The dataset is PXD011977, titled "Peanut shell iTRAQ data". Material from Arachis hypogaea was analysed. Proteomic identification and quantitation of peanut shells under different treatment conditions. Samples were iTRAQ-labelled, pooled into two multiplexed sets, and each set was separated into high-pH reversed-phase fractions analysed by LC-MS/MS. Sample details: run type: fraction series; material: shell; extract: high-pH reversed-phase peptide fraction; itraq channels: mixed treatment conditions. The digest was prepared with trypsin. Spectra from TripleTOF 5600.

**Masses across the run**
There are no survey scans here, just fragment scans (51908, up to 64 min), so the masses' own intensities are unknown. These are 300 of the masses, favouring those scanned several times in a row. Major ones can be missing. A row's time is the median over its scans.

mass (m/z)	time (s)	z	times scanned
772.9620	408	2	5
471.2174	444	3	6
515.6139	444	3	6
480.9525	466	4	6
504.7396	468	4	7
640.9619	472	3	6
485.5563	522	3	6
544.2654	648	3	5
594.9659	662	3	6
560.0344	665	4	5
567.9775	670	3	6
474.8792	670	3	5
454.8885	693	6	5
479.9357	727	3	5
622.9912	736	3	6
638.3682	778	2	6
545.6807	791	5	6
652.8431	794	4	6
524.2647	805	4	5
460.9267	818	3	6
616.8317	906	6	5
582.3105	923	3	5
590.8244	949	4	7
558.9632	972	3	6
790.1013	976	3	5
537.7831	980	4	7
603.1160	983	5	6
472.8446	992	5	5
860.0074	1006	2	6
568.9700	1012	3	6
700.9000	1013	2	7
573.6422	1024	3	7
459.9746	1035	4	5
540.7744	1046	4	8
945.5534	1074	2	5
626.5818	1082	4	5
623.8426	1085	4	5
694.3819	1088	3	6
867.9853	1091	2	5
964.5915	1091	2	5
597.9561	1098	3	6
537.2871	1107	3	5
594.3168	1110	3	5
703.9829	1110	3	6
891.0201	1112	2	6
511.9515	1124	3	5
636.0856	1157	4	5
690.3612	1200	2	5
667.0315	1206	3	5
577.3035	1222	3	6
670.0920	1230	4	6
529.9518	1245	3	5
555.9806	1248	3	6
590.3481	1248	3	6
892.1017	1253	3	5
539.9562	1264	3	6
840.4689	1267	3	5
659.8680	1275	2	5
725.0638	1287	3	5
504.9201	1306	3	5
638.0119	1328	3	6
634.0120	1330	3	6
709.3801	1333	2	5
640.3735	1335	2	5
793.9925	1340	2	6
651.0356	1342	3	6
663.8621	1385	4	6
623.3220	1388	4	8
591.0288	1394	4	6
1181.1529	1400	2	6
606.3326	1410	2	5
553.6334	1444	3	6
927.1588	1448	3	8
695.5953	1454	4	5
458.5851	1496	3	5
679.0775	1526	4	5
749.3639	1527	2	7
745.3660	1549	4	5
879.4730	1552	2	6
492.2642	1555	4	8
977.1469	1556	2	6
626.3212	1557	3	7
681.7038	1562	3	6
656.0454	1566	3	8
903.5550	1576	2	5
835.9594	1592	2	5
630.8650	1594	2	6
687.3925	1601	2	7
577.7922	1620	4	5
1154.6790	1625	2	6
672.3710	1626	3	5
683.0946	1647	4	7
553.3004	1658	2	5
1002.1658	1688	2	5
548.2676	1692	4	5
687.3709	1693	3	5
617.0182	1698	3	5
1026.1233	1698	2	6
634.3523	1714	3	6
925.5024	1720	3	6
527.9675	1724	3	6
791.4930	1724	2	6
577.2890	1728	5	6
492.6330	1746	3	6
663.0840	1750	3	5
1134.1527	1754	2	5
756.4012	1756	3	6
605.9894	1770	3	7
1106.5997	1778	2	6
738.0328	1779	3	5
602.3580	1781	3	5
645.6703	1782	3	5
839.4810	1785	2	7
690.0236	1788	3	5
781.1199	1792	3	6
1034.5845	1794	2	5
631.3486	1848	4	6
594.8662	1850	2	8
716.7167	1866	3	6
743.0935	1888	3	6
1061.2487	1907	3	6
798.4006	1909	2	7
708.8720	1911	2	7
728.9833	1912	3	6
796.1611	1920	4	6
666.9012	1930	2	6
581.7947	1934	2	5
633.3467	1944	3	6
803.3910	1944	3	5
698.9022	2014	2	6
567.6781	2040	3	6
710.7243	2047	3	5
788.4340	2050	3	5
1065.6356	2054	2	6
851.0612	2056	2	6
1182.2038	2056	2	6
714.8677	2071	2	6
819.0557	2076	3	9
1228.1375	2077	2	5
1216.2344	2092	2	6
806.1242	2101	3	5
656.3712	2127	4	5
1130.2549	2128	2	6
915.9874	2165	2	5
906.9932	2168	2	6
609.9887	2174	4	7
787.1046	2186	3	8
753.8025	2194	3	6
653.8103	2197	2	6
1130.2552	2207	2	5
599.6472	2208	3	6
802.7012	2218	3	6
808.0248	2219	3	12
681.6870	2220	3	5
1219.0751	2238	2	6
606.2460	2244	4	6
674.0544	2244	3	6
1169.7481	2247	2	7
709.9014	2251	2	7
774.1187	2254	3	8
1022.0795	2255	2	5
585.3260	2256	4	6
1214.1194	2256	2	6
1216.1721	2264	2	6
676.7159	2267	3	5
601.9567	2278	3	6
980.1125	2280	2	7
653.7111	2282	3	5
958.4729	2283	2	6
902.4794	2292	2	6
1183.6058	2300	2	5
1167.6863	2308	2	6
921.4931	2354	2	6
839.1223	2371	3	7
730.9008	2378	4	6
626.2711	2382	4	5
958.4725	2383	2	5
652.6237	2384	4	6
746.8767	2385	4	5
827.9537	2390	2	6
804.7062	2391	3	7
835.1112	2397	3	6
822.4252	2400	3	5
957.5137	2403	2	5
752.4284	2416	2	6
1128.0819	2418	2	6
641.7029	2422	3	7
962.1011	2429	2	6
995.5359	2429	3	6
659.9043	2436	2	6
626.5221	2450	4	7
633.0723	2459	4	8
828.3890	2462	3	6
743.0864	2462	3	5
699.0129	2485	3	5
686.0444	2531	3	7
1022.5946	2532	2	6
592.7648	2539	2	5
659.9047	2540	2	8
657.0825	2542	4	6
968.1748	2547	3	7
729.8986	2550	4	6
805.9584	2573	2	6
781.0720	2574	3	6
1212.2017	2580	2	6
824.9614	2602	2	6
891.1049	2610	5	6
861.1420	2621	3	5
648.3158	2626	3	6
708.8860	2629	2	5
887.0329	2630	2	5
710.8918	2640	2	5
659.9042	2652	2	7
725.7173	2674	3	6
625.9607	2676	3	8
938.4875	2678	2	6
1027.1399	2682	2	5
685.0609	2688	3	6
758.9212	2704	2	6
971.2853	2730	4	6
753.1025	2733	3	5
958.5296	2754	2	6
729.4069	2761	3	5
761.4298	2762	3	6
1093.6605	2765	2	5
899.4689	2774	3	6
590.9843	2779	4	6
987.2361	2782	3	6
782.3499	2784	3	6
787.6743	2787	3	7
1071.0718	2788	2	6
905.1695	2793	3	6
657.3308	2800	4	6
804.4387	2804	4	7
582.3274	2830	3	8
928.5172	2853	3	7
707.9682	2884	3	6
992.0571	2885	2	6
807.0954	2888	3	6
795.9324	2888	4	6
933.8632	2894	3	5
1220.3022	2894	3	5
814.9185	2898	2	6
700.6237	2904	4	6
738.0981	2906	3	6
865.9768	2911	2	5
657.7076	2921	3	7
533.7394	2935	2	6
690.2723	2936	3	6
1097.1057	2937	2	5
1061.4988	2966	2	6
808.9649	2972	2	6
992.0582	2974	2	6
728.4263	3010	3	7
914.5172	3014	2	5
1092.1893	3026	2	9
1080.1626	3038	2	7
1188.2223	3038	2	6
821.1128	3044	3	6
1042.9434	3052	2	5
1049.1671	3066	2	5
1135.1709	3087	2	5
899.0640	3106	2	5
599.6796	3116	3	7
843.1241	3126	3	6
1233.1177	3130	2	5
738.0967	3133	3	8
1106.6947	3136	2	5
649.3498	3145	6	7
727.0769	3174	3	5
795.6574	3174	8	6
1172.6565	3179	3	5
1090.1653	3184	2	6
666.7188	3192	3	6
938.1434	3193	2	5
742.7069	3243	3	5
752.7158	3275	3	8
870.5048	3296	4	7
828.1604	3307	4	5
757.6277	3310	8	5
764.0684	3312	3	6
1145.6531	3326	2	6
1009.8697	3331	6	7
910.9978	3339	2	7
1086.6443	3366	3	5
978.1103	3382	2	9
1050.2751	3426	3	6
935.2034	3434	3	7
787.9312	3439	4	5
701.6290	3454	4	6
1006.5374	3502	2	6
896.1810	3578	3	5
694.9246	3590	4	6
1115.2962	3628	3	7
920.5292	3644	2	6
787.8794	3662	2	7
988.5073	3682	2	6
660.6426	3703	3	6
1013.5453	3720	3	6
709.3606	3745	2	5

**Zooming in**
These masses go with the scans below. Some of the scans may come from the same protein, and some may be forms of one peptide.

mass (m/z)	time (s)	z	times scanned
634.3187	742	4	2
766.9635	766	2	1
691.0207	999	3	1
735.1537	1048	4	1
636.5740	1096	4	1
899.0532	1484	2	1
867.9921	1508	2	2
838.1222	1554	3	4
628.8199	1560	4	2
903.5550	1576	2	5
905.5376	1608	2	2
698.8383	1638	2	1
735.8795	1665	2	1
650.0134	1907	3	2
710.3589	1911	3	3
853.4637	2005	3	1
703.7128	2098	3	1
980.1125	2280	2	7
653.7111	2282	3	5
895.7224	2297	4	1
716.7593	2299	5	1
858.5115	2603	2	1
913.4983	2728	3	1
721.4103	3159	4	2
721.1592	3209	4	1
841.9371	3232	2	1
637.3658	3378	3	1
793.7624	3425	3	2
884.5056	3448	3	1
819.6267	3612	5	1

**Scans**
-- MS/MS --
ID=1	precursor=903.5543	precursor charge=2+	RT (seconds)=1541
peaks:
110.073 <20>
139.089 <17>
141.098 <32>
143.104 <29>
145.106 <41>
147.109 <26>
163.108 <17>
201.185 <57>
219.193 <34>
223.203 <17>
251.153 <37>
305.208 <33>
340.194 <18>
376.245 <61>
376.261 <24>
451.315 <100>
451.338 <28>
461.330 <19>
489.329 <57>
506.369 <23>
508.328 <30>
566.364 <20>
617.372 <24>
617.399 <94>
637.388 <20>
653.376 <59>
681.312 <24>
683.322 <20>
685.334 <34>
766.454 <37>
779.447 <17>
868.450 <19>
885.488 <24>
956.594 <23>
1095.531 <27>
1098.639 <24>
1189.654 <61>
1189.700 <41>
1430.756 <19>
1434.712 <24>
Peak labels:
- 305.21: tag ion
- 376.25: b1
- 451.32: y1
- 461.33: a2
- 489.33: b2
- 508.33: y2
- 617.40: b3
- 637.39: y3
- 779.45: y5
- 1098.64: b8
- 1189.65: y9
Candidate: (+304.21)-ALQPLEAAAEGK(+304.21) (near certain, 99%)
From: ATP-dependent Clp protease proteolytic subunit (DS421_19g648760, A0A6B9V8I4)

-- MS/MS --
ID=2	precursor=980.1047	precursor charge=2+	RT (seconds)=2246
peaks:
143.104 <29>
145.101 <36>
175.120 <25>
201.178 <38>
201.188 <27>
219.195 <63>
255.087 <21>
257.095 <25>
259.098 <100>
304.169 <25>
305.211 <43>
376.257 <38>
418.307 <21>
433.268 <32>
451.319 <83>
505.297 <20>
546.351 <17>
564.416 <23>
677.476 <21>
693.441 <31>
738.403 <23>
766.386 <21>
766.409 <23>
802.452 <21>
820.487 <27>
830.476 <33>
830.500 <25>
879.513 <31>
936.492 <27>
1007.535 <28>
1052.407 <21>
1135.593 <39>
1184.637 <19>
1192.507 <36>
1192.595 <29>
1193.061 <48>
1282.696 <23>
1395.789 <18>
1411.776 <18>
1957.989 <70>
Peak labels:
- 305.21: tag ion
- 451.32: y1
- 505.30: b2
- 677.48: y3
- 738.40: a5
- 766.41: b5
- 936.49: b7
- 1007.54: b8
- 1135.59: b9
- 1282.70: b10
Candidate: (+304.21)-AEGGFLGAQFILK(+304.21) (near certain, 99%)
From: Aminomethyltransferase (Ahy_A04g021200, A0A445DJP1)

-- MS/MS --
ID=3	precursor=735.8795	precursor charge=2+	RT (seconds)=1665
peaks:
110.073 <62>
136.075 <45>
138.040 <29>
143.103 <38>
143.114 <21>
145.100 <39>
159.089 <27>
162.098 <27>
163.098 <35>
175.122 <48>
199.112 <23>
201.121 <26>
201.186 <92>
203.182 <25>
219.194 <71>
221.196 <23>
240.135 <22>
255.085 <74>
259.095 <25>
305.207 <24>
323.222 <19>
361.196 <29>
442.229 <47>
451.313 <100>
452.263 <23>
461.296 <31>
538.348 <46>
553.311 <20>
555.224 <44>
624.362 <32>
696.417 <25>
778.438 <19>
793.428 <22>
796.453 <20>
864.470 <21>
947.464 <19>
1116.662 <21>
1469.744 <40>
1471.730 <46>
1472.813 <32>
Peak labels: none
Candidate: no reliable match

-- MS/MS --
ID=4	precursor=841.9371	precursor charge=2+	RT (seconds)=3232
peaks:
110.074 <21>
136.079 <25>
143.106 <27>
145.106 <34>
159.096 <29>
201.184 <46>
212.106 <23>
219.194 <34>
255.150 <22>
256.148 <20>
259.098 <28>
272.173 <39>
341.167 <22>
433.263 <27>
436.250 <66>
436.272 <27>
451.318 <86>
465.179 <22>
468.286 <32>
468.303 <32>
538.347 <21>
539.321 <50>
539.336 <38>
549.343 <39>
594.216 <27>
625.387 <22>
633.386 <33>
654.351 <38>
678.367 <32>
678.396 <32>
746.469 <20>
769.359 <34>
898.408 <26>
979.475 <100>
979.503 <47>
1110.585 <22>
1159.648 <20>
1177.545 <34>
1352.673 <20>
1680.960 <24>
Peak labels: none
Candidate: unidentified

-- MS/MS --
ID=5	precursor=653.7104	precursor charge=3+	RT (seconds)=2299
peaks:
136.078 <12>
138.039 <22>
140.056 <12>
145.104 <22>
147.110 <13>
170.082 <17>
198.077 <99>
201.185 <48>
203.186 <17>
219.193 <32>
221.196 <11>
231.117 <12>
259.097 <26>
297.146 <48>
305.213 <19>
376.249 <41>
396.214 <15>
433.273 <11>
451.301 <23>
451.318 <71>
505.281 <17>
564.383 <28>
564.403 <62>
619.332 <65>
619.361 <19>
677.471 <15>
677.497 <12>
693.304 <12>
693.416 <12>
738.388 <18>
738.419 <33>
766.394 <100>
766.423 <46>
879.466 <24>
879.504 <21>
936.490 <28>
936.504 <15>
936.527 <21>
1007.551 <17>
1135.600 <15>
The same neutral mass as scan 2, in a different charge state. Recurring here: scan 2's b5, b7, b8, b9 and y1.
Peak labels:
- 305.21: tag ion
- 376.25: b1
- 451.32: y1
- 564.40: y2
- 619.33: b4
- 677.50: y3
- 766.39: b5
- 879.50: b6
- 936.50: b7
- 1007.55: b8
- 1135.60: b9
Candidate: (+304.21)-AEGGFLGAQFILK(+304.21) (near certain, 99%)
From: Aminomethyltransferase (Ahy_A04g021200, A0A445DJP1)

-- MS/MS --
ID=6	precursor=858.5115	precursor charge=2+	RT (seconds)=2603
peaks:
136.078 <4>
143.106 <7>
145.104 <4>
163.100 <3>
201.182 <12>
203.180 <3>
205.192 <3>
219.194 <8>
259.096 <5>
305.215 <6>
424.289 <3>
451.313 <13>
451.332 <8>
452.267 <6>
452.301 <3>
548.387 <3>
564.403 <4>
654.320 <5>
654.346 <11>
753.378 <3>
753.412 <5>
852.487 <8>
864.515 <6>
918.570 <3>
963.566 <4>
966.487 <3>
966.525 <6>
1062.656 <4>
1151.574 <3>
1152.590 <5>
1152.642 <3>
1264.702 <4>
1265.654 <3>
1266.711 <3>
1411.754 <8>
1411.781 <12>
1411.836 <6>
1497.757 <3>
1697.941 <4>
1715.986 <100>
Peak labels:
- 305.22: tag ion
- 424.29: a1
- 451.31: y1
- 564.40: y2
- 654.35: b3
- 753.41: b4
- 852.49: b5
- 864.52: y4
- 966.53: b6
- 1062.66: y6
- 1152.59: b7
- 1264.70: y8
- 1715.99: precursor
Candidate: (+304.21)-FSDVVNWIK(+304.21) (near certain, 99%)
From: RanBD1 domain-containing protein (Ahy_B05g079169, A0A444Z939)

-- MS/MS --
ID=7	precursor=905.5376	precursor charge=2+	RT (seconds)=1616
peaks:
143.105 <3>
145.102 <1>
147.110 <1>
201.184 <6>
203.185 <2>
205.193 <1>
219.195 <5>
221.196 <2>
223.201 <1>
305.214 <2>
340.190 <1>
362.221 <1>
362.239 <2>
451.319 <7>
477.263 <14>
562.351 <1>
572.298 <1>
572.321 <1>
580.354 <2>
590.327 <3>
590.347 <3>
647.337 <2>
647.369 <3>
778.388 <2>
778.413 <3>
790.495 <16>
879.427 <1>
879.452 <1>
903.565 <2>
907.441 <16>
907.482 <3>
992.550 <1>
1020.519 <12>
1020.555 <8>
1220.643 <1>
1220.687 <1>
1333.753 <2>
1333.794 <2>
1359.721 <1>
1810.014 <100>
Peak labels:
- 305.21: tag ion
- 362.24: b1
- 451.32: y1
- 477.26: b2
- 562.35: a3
- 580.35: y2
- 590.35: b3
- 647.37: b4
- 778.41: b5
- 790.50: y4
- 879.45: a6
- 903.57: y5
- 907.44: b6
- 1020.52: b7
- 1220.69: y8
- 1333.75: y9
- 1359.72: b10
- 1810.01: precursor
Candidate: (+304.21)-GDLGMEIPIEK(+304.21) (near certain, 99%)
From: Pyruvate kinase (Ahy_A04g020321, A0A445DHF2)

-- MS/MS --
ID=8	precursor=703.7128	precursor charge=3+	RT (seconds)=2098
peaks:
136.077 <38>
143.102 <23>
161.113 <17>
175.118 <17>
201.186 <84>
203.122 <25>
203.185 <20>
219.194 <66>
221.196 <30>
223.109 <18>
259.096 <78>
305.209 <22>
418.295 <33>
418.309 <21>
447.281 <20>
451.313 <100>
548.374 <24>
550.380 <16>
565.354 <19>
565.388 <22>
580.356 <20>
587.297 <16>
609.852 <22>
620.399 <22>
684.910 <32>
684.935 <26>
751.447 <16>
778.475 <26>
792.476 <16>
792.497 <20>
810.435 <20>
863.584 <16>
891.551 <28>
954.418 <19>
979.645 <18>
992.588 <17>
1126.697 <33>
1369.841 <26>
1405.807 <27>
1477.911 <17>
Peak labels:
- 136.08: imm(Y)
- 175.12: y1
- 305.21: tag ion
- 418.30: b1
- 792.50: b5
- 954.42: y8
Candidate: (+304.21)-LFIGGISYSTDEM(+15.99)SLR (very likely, 90%)
From: RRM domain-containing protein (Ahy_A04g017532, A0A445DBC1)

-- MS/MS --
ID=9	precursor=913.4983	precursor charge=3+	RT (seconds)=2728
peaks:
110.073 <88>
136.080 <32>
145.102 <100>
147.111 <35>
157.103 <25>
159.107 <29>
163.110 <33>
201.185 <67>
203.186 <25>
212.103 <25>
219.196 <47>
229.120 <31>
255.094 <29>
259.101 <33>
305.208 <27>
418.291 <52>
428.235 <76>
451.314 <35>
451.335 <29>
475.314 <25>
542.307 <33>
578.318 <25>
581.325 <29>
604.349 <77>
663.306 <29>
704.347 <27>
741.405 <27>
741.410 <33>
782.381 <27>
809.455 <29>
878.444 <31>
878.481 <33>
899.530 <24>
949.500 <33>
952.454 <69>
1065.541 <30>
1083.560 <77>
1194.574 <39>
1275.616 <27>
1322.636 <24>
Peak labels:
- 305.21: tag ion
- 451.31: y1
- 663.31: b3
- 809.46: y4
- 952.45: b6
- 1065.54: b7
- 1194.57: b8
- 1322.64: b9
Candidate: (+304.21)-NEDFAALEQHIEDLTQEK(+304.21) (very likely, 90%)
From: Uncharacterized protein (Ahy_A02g008543, A0A445EEW4)

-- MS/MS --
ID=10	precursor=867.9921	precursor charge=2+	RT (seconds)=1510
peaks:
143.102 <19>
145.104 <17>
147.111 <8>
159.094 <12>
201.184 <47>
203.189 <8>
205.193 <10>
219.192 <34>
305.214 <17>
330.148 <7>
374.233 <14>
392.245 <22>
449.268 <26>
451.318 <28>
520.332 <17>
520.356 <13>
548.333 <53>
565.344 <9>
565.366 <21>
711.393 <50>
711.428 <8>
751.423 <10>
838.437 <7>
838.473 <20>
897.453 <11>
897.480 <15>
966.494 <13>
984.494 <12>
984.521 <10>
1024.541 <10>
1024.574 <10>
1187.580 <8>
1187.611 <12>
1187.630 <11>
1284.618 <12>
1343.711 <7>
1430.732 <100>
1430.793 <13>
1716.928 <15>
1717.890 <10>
Peak labels:
- 159.09: imm(W)
- 305.21: tag ion
- 392.25: b1
- 449.27: b2
- 451.32: y1
- 520.33: a3
- 548.33: b3
- 565.37: y2
- 711.39: b4
- 838.47: y4
- 897.48: b5
- 966.49: b6-H2O
- 984.52: b6
- 1024.54: y5
- 1187.61: y6
- 1284.62: b8
- 1343.71: y8
Candidate: (+304.21)-SGVYWSWNK(+304.21) (near certain, 99%)
From: NADPH-protochlorophyllide oxidoreductase (Ahy_A03g014818, A0A445DYV9)

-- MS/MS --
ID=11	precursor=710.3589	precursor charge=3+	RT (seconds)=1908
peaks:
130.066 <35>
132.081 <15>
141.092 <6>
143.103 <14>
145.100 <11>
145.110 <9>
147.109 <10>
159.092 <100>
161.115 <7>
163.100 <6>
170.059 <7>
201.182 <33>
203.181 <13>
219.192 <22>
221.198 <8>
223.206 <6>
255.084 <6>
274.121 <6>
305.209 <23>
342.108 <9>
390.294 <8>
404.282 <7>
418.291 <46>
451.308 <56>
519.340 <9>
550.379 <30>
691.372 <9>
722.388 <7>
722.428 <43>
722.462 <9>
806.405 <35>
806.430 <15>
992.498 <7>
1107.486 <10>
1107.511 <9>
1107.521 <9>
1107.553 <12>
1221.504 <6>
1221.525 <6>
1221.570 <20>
Peak labels:
- 159.09: imm(W)
- 305.21: tag ion
- 390.29: a1
- 418.29: b1
- 451.31: y1
- 519.34: b2
- 550.38: y2
- 722.43: y4
- 806.43: b5
- 992.50: b6
- 1107.52: b7
- 1221.57: b8
Candidate: (+304.21)-ITGDDWDNWGDVK(+304.21) (near certain, 99%)
From: a variant or close relative of Alpha-galactosidase (Ahy_A03g010637, A0A445DN10)

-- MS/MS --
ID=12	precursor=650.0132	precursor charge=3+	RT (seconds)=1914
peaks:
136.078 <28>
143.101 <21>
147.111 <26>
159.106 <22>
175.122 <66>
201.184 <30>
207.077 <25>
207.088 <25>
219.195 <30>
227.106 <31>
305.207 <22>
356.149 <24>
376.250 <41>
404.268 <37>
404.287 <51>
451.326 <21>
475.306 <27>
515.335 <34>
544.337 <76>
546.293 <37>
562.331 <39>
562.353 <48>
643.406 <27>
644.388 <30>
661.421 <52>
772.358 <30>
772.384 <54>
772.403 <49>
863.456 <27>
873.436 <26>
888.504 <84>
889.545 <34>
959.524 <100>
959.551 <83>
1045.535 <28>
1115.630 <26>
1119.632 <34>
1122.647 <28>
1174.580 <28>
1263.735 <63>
Peak labels:
- 175.12: y1
- 356.15: internal-PEE
- 404.29: b1
- 544.34: b3-H2O
- 546.29: y4
- 562.35: b3
- 643.41: b4-H2O
- 661.42: b4
- 772.38: y6
- 873.44: y7
- 889.55: b6
- 1174.58: y10
Candidate: (+304.21)-VASVIDVSTPEELER (near certain, 99%)
From: 3-dehydroquinate synthase (Ahy_A10g047701, A0A445B392)

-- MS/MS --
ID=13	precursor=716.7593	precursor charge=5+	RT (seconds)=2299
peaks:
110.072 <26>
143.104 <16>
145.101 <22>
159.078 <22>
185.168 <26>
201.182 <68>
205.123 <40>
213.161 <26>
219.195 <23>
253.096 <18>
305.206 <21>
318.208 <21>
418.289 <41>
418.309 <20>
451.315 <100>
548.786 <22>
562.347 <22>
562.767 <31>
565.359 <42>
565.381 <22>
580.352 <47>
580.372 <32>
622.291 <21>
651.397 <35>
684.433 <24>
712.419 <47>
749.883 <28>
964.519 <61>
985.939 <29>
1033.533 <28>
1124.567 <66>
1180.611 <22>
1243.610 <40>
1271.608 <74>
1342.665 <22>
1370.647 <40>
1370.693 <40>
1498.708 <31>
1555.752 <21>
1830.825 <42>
Peak labels:
- 110.07: imm(H)
- 213.16: internal-VL
- 418.29: b1
- 451.32: y1
- 562.35: y2-H2O
- 565.36: b2
- 580.35: y2
- 651.40: y3
- 684.43: a3
- 749.88: b9^2
- 964.52: b5
- 985.94: b14-H2O^2
- 1124.57: b6
- 1271.61: b7
- 1370.69: b8
- 1555.75: b10
- 1830.83: b12
Candidate: (+304.21)-LFFHDC(+57.02)FVQGC(+57.02)DASVLVASTGANQAEK(+304.21) (very likely, 90%)
From: Peroxidase (Ahy_A01g003432, A0A445ETI3)

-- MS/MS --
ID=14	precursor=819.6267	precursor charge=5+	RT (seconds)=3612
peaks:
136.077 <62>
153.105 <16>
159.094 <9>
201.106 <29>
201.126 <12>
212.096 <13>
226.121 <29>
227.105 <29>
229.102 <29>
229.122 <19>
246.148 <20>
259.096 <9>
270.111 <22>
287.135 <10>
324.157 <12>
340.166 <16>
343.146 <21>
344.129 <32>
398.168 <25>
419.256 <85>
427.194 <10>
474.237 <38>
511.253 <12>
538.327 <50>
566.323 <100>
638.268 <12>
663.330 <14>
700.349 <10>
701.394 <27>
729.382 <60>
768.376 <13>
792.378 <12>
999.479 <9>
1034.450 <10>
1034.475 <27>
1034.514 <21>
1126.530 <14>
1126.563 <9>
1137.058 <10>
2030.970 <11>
Peak labels:
- 136.08: imm(Y)
- 159.09: imm(W)
- 201.11: internal-PM-CO
- 229.10: internal-PM
- 229.12: y2-NH3
- 246.15: y2
- 324.16: internal-PEP
- 343.15: internal-PMN
- 398.17: internal-PGDQ
- 419.26: b1
- 427.19: internal-PQNS
- 474.24: y4
- 511.25: internal-PGDQL
- 538.33: a2
- 566.32: b2
- 701.39: a3
- 729.38: b3
- 1126.56: b7
- 1137.06: b16^2
- 2030.97: b14
Candidate: (+304.21)-NFYPGDQLPLWHEELEPQNSLLDILGAPEPMNI (very likely, 90%)
From: Proteasome subunit beta (Ahy_A10g048019, A0A445B427)

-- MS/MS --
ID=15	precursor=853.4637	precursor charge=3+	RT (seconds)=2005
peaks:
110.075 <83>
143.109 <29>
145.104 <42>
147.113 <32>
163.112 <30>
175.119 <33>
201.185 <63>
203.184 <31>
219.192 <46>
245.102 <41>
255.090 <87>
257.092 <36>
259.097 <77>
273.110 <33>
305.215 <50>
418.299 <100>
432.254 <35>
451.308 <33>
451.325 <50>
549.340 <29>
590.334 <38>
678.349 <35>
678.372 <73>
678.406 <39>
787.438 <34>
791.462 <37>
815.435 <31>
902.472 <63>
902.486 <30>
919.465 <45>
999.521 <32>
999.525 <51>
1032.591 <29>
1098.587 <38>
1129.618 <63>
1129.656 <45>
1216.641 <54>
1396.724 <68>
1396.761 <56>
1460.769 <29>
Peak labels:
- 175.12: y1
- 305.22: tag ion
- 418.30: b1
- 432.25: y4
- 549.34: b2
- 590.33: y6
- 678.37: b3
- 815.44: b4
- 902.47: b5
- 919.47: b14-H2O^2
- 999.53: b6
- 1098.59: b7
- 1129.62: y11
- 1216.64: y12
- 1460.77: y14
Candidate: (+304.21)-IMEHSPVPM(+15.99)SPLESLASSAVR (near certain, 99%)
From: Pyruvate kinase (Ahy_A04g020321, A0A445DHF2)

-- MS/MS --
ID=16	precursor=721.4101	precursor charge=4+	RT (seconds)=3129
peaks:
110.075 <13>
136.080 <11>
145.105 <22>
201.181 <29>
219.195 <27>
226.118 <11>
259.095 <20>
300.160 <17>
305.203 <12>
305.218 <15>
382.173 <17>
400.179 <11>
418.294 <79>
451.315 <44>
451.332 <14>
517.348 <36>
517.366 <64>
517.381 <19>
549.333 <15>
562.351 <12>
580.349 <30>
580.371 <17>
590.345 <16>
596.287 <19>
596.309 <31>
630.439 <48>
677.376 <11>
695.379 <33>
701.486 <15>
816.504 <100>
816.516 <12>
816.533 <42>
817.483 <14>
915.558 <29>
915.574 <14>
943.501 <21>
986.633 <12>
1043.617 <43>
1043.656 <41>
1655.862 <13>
Peak labels:
- 226.12: internal-APG
- 400.18: internal-PGTGS
- 418.29: b1
- 451.32: y1
- 517.37: b2
- 562.35: y2-H2O
- 580.37: y2
- 630.44: b3
- 677.38: y3-H2O
- 695.38: y3
- 701.49: b4
- 816.52: b5
- 915.57: b6
- 943.50: y5
- 986.63: b7
- 1043.66: b8
- 1655.86: y13
Candidate: (+304.21)-LVIADVAGLAPGTGSLTVFTN(+0.98)EK(+304.21) (near certain, 98%)
From: Aminomethyltransferase (Ahy_A04g021200, A0A445DJP1)

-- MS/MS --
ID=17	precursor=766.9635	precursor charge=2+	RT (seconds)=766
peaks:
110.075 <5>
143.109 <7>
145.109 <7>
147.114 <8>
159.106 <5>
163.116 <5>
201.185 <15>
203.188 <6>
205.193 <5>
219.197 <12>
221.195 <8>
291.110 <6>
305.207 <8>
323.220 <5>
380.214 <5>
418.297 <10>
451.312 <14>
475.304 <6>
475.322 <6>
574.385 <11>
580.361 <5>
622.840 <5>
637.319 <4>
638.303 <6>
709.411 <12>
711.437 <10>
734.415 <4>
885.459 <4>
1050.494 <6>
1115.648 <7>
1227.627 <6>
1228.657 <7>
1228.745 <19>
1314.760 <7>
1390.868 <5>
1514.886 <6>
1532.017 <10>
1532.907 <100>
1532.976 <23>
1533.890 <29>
Peak labels:
- 418.30: b1
- 451.31: y1
- 475.32: b2
- 574.39: b3
- 580.36: y2
- 709.41: y3
- 711.44: b4
- 1115.65: y7
Candidate: (+304.21)-LGVHLEEK(+304.21) (near certain, 99%)
From: arginine--tRNA ligase (Ahy_B07g087421, A0A444YC37)

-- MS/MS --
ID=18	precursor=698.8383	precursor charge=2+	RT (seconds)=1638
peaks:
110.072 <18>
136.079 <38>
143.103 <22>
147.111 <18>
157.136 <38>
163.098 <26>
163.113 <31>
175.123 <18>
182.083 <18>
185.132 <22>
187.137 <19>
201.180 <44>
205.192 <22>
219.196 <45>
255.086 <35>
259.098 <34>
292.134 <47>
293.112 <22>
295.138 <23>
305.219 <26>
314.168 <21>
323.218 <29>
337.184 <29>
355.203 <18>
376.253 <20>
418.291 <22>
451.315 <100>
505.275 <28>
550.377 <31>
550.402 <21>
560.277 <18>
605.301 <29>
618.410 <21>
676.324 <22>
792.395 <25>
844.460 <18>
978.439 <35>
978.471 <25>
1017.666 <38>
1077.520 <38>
Peak labels:
- 136.08: imm(Y)
- 157.14: a2
- 182.08: y1
- 185.13: b2
- 292.13: y2-H2O
- 293.11: y2-NH3
- 314.17: b3
- 605.30: b6
- 792.40: y7
Candidate: AIEGYALANPSQY (toss-up, 60%)
From: Bet v I/Major latex protein domain-containing protein (Ahy_B01g055598, A0A445AWT1), if the peptide is right

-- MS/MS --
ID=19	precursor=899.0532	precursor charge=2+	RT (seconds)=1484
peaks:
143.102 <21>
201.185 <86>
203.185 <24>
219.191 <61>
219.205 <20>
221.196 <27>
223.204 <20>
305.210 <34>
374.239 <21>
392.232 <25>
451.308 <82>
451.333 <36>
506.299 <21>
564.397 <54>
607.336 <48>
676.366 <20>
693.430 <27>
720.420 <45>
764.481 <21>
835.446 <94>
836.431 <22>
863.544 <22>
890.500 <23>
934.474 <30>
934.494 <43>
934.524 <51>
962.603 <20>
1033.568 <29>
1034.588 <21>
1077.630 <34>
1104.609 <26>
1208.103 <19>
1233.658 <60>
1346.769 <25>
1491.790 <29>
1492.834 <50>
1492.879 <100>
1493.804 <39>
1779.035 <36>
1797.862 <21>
Peak labels:
- 305.21: tag ion
- 564.40: y2
- 607.34: b3
- 720.42: b4
- 764.48: y4
- 835.45: b5
- 863.54: y5
- 934.52: b6
- 962.60: y6
- 1033.57: b7
- 1077.63: y7
- 1104.61: b8
- 1233.66: b9
- 1346.77: b10
Candidate: (+304.21)-SNTIDVVAEIK(+304.21) (near certain, 99%)
From: NAD-dependent epimerase/dehydratase domain-containing protein (Ahy_Scaffold1g107400, A0A444WVP5)

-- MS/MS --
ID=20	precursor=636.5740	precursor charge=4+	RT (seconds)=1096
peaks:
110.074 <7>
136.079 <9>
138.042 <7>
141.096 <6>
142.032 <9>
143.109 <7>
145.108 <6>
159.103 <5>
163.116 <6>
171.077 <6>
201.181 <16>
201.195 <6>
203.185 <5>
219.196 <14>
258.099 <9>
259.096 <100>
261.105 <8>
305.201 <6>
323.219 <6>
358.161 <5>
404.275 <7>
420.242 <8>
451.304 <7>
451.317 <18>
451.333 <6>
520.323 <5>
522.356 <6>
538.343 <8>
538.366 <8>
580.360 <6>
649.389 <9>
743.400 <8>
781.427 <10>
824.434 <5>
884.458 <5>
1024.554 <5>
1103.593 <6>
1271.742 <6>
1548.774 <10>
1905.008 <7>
Peak labels: none
Candidate: not identified

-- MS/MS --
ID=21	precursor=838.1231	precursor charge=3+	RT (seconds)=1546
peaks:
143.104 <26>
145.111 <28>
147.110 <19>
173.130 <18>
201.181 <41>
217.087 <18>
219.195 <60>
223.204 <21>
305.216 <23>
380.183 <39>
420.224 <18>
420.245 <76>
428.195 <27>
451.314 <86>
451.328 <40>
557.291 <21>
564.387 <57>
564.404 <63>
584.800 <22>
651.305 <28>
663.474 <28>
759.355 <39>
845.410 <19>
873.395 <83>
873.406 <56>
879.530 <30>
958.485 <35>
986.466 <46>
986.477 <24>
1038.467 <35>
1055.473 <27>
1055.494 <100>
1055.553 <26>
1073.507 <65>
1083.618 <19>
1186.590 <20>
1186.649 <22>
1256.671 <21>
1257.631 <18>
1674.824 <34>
Peak labels:
- 380.18: b4^2
- 420.25: b1
- 428.20: b5-H2O^2
- 451.31: y1
- 557.29: b2
- 564.40: y2
- 584.80: b8-H2O^2
- 663.47: y3
- 759.36: b4
- 873.40: b5
- 879.53: y5
- 958.49: a6
- 986.48: b6
- 1055.49: b7-H2O
- 1073.51: b7
- 1083.62: y7
- 1186.59: b8
- 1257.63: b9
Candidate: (+304.21)-DHSDNLSLAGDGFDTVIK(+304.21) (near certain, 99%)
From: Peroxidase (Ahy_A01g003432, A0A445ETI3)

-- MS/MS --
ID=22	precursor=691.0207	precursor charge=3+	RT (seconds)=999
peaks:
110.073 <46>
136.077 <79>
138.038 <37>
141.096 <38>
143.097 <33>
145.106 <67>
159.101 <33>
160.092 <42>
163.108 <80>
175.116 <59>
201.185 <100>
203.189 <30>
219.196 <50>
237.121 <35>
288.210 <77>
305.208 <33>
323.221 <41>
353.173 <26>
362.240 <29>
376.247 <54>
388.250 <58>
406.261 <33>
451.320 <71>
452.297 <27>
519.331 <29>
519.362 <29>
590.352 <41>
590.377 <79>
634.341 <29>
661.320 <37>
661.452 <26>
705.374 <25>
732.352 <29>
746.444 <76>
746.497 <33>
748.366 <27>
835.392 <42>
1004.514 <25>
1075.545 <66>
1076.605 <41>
Peak labels:
- 136.08: imm(Y)
- 175.12: y1
- 406.26: b1
- 590.38: b3
- 661.32: y6
- 732.35: y14-H2O^2
- 748.37: y7
- 835.39: y8
Candidate: (+304.21)-TIAVGPETYSSGSNDIR (very likely, 90%)
From: Nuclear pore complex protein NUP88 (Ahy_A10g049741, A0A445B7U1)

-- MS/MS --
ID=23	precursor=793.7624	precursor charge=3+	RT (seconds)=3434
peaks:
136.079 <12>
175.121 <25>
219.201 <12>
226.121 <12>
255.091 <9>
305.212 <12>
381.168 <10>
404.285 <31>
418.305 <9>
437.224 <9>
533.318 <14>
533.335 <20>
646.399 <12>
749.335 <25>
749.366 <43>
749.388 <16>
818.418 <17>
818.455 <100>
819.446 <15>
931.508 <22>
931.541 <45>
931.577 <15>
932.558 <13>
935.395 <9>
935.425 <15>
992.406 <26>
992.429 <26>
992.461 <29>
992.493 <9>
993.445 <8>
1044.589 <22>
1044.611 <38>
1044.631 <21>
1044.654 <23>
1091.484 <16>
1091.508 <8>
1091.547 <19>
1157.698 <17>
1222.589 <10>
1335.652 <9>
Peak labels:
- 175.12: y1
- 226.12: internal-PQ
- 305.21: tag ion
- 404.29: b1
- 533.32: b2
- 646.40: b3
- 749.37: y6
- 818.46: b5
- 931.54: b6
- 935.43: y8
- 992.43: y9
- 1044.63: b7
- 1091.51: y10
- 1157.70: b8
- 1335.65: y12
Candidate: (+304.21)-VELGDILLMVGGEPQSFDR (near certain, 99%)
From: Arginine biosynthesis bifunctional protein ArgJ, chloroplastic (Ahy_A02g008149, A0A445EE38)

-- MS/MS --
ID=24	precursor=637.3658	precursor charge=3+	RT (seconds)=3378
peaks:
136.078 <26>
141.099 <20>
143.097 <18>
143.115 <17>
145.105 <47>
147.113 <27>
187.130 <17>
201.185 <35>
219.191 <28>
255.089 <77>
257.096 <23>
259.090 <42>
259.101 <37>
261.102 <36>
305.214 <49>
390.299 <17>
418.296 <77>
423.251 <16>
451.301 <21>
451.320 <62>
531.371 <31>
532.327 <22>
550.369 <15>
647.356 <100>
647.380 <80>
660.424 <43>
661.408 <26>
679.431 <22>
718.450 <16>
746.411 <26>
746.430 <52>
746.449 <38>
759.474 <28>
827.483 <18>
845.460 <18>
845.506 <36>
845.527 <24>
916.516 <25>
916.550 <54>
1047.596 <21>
Peak labels:
- 305.21: tag ion
- 390.30: a1
- 418.30: b1
- 451.32: y1
- 647.36: b3
- 661.41: y3-H2O
- 679.43: y3
- 746.43: b4
- 827.48: b5-H2O
- 845.51: b5
- 845.53: y5-H2O
- 916.55: b6
- 1047.60: b7
Candidate: (+304.21)-LNDVVAMIAEVK(+304.21) (near certain, 99%)
From: Uncharacterized protein ycf23 (Ahy_A03g010413, A0A445DM74)

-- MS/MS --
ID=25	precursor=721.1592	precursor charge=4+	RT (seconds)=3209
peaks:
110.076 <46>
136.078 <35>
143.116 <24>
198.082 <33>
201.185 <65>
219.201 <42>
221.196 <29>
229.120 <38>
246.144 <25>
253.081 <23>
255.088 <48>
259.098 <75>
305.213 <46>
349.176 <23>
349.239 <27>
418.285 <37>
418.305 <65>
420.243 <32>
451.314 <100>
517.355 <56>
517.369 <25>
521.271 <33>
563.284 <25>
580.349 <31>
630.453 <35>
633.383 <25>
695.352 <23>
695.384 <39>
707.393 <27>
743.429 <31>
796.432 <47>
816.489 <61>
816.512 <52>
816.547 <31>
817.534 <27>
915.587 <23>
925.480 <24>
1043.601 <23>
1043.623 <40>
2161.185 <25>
Against scan 16, the neutral mass is about 1.00 Da lighter. The peaks in common include that scan's b1, b2, b3, b5, b6 and y1.
Peak labels:
- 305.21: tag ion
- 418.31: b1
- 451.31: y1
- 517.37: b2
- 630.45: b3
- 816.51: b5
- 915.59: b6
- 925.48: y5-NH3
- 1043.62: b8
Candidate: (+304.21)-LVIADVAGLAPGTGSLTVFTNEK(+304.21) (very likely, 90%)
From: Aminomethyltransferase (Ahy_A04g021200, A0A445DJP1)

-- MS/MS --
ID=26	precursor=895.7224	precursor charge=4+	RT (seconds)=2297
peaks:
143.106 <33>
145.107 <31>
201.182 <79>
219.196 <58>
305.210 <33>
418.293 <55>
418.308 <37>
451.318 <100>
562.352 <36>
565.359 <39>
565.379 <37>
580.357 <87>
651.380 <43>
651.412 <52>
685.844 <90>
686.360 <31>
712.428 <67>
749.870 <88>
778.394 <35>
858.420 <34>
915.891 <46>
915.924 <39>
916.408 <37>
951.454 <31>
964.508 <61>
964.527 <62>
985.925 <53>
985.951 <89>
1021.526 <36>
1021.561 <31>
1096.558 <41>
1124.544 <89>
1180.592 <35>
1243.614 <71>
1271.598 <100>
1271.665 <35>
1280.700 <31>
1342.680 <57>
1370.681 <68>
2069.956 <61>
The same neutral mass as scan 13, at another charge and at about the same time. Shared peaks include scan 13's b2, b5, b6, b7, b8, b9^2, y1 and y2.
Peak labels:
- 305.21: tag ion
- 418.29: b1
- 451.32: y1
- 562.35: y2-H2O
- 565.36: b2
- 580.36: y2
- 685.84: b8^2
- 712.43: b3
- 749.87: b9^2
- 778.39: b10^2
- 915.92: b12^2
- 964.53: b5
- 985.95: b14-H2O^2
- 1021.56: y7
- 1096.56: y19-H2O^2
- 1124.54: b6
- 1243.61: a7
- 1271.60: b7
- 1280.70: y10
- 1342.68: a8
- 1370.68: b8
- 2069.96: b15-H2O
Candidate: (+304.21)-LFFHDC(+57.02)FVQGC(+57.02)DASVLVASTGANQAEK(+304.21) (near certain, 99%)
From: Peroxidase (Ahy_A01g003432, A0A445ETI3)

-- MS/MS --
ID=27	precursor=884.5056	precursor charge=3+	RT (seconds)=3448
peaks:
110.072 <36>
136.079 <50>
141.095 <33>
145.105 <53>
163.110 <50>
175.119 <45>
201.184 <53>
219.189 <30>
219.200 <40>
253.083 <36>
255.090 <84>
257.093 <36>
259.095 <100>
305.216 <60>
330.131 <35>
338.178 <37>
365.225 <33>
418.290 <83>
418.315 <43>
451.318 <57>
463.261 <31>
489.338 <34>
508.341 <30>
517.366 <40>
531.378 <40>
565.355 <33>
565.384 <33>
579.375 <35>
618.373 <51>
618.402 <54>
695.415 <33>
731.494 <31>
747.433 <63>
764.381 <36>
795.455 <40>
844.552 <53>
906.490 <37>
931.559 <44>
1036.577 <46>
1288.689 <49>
Peak labels:
- 418.29: b1
- 451.32: y1
- 489.34: b2
- 508.34: y2
- 565.36: y3
- 618.37: b3
- 795.46: y5
- 844.55: b5
- 906.49: y6-NH3
- 1036.58: y7
- 1288.69: b9
Candidate: (+304.21)-LAELLEEEGVDIIQTEGGK(+304.21) (near certain, 99%)
From: Uncharacterized protein ycf23 (Ahy_A03g010413, A0A445DM74)

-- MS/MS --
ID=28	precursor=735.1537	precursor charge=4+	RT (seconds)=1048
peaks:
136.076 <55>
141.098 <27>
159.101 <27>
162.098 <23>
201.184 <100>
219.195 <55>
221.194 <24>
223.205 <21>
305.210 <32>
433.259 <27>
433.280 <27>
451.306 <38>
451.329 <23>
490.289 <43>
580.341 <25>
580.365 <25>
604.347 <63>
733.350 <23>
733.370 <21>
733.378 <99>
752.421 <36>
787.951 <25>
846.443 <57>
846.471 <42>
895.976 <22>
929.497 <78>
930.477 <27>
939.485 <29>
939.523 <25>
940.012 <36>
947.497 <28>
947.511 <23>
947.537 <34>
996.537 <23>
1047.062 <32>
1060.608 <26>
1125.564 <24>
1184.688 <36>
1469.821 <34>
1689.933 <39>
Peak labels:
- 136.08: imm(Y)
- 490.29: b2
- 580.37: y2
- 604.35: b3
- 733.38: b4
- 752.42: y4
- 787.95: y8^2
- 846.47: b5
- 895.98: y10^2
- 929.50: b6-H2O
- 930.48: b6-NH3
- 939.52: y11^2
- 947.51: b6
- 1060.61: b7
- 1184.69: y5
- 1689.93: y9
Candidate: (+304.21)-QGNEITISTDYNIK(+304.21)GDEK(+304.21) (near certain, 99%)
From: Pyruvate kinase (Ahy_A04g020321, A0A445DHF2)

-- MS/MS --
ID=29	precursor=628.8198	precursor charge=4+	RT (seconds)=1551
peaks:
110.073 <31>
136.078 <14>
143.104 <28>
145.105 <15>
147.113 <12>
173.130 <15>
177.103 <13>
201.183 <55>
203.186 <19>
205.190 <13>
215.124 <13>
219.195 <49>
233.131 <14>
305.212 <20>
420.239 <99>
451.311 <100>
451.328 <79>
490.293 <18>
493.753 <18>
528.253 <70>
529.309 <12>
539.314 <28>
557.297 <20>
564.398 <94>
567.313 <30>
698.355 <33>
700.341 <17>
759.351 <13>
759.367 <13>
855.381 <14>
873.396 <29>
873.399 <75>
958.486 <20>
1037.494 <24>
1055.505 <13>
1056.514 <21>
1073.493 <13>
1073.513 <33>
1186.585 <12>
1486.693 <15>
The same neutral mass as scan 21, in a different charge state and at about the same time. Recurring here: that scan's b1, b2, b4, b5, b7, b8, y1 and y2.
Peak labels:
- 110.07: imm(H)
- 305.21: tag ion
- 420.24: b1
- 451.31: y1
- 493.75: b6^2
- 528.25: b7-H2O^2
- 529.31: a2
- 557.30: b2
- 564.40: y2
- 698.36: y17^3
- 759.35: b4
- 855.38: b5-H2O
- 873.40: b5
- 1055.51: b7-H2O
- 1073.51: b7
- 1186.59: b8
- 1486.69: b12
Candidate: (+304.21)-DHSDNLSLAGDGFDTVIK(+304.21) (near certain, 99%)
From: Peroxidase (Ahy_A01g003432, A0A445ETI3)

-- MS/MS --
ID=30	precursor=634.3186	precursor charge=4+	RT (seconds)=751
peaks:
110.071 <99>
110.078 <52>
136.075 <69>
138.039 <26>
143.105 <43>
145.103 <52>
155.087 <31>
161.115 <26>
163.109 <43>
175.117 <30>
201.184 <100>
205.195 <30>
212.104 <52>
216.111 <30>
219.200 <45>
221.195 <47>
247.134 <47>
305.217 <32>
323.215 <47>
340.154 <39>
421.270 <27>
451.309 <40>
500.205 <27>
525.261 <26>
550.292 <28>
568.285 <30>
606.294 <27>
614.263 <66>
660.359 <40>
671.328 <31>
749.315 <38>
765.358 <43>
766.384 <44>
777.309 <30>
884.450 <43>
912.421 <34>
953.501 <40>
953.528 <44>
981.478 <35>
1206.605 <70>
Peak labels:
- 110.07: imm(H)
- 175.12: y1
- 550.29: y4
- 671.33: y11^2
- 765.36: b5
- 884.45: y7-H2O
- 912.42: b6
Candidate: (+304.21)-SSGDNFHAAPNIDHSQEFVR at M+2 (likely, 65%)
From: alpha-amylase (Ahy_B03g062616, A0A444ZUQ8), if the peptide is right

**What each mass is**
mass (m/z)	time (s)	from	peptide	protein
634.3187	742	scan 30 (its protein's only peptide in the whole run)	(+304.21)-SSGDNFHAAPNIDHSQEFVR at M+2 (uncertain)	alpha-amylase (A0A444ZUQ8), if the peptide is right (rests on one peptide)
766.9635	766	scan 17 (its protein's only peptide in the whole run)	(+304.21)-LGVHLEEK(+304.21)	arginine--tRNA ligase (A0A444YC37) (rests on one peptide)
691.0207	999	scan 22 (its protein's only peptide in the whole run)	(+304.21)-TIAVGPETYSSGSNDIR	Nuclear pore complex protein NUP88 (A0A445B7U1) (rests on one peptide)
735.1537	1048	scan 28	(+304.21)-QGNEITISTDYNIK(+304.21)GDEK(+304.21)	Pyruvate kinase (A0A445DHF2)
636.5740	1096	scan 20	unknown	-
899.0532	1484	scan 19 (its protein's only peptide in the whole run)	(+304.21)-SNTIDVVAEIK(+304.21)	NAD-dependent epimerase/dehydratase domain-containing protein (A0A444WVP5) (rests on one peptide)
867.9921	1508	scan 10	(+304.21)-SGVYWSWNK(+304.21)	NADPH-protochlorophyllide oxidoreductase (A0A445DYV9)
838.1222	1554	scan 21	(+304.21)-DHSDNLSLAGDGFDTVIK(+304.21)	Peroxidase (A0A445ETI3)
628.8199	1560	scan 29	(+304.21)-DHSDNLSLAGDGFDTVIK(+304.21)	Peroxidase (A0A445ETI3)
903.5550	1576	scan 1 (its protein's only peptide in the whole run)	(+304.21)-ALQPLEAAAEGK(+304.21)	ATP-dependent Clp protease proteolytic subunit (A0A6B9V8I4) (rests on one peptide)
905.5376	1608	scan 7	(+304.21)-GDLGMEIPIEK(+304.21)	Pyruvate kinase (A0A445DHF2)
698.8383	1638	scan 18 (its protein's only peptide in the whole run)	AIEGYALANPSQY (uncertain)	Bet v I/Major latex protein domain-containing protein (A0A445AWT1), if the peptide is right (rests on one peptide)
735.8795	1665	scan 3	unknown	-
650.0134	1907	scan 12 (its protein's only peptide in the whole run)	(+304.21)-VASVIDVSTPEELER	3-dehydroquinate synthase (A0A445B392) (rests on one peptide)
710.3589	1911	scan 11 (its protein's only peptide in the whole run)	(+304.21)-ITGDDWDNWGDVK(+304.21)	a variant or close relative of Alpha-galactosidase (A0A445DN10) (rests on one peptide)
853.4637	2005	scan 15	(+304.21)-IMEHSPVPM(+15.99)SPLESLASSAVR	Pyruvate kinase (A0A445DHF2)
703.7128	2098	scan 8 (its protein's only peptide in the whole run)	(+304.21)-LFIGGISYSTDEM(+15.99)SLR	RRM domain-containing protein (A0A445DBC1) (rests on one peptide)
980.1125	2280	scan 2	(+304.21)-AEGGFLGAQFILK(+304.21)	Aminomethyltransferase (A0A445DJP1)
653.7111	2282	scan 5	(+304.21)-AEGGFLGAQFILK(+304.21)	Aminomethyltransferase (A0A445DJP1)
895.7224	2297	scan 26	(+304.21)-LFFHDC(+57.02)FVQGC(+57.02)DASVLVASTGANQAEK(+304.21)	Peroxidase (A0A445ETI3)
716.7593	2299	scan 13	(+304.21)-LFFHDC(+57.02)FVQGC(+57.02)DASVLVASTGANQAEK(+304.21)	Peroxidase (A0A445ETI3)
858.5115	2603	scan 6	(+304.21)-FSDVVNWIK(+304.21)	RanBD1 domain-containing protein (A0A444Z939)
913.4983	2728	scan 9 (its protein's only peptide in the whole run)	(+304.21)-NEDFAALEQHIEDLTQEK(+304.21)	Uncharacterized protein (A0A445EEW4) (rests on one peptide)
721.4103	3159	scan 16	(+304.21)-LVIADVAGLAPGTGSLTVFTN(+0.98)EK(+304.21)	Aminomethyltransferase (A0A445DJP1)
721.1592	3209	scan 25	(+304.21)-LVIADVAGLAPGTGSLTVFTNEK(+304.21)	Aminomethyltransferase (A0A445DJP1)
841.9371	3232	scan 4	unknown	-
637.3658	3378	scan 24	(+304.21)-LNDVVAMIAEVK(+304.21)	Uncharacterized protein ycf23 (A0A445DM74)
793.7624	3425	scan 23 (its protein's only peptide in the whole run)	(+304.21)-VELGDILLMVGGEPQSFDR	Arginine biosynthesis bifunctional protein ArgJ, chloroplastic (A0A445EE38) (rests on one peptide)
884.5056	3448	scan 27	(+304.21)-LAELLEEEGVDIIQTEGGK(+304.21)	Uncharacterized protein ycf23 (A0A445DM74)
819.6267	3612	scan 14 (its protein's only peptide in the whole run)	(+304.21)-NFYPGDQLPLWHEELEPQNSLLDILGAPEPMNI	Proteasome subunit beta (A0A445B427) (rests on one peptide)

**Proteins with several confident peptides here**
- Scans 2, 5, 16 and 25: 2 peptides of Aminomethyltransferase (Ahy_A04g021200, A0A445DJP1). These scans cover residues 103-125 and 302-314 of its 407 residues.
- Scans 7, 15 and 28: 3 peptides of Pyruvate kinase (Ahy_A04g020321, A0A445DHF2). These scans cover residues 102-119, 262-272 and 365-385 of its 507 residues.
- Scans 13, 21, 26 and 29: 2 peptides of Peroxidase (Ahy_A01g003432, A0A445ETI3). These scans cover residues 65-109 of its 325 residues.
- Scans 24 and 27: 2 peptides of Uncharacterized protein ycf23 (Ahy_A03g010413, A0A445DM74). These scans cover residues 188-206 and 271-282 of its 305 residues.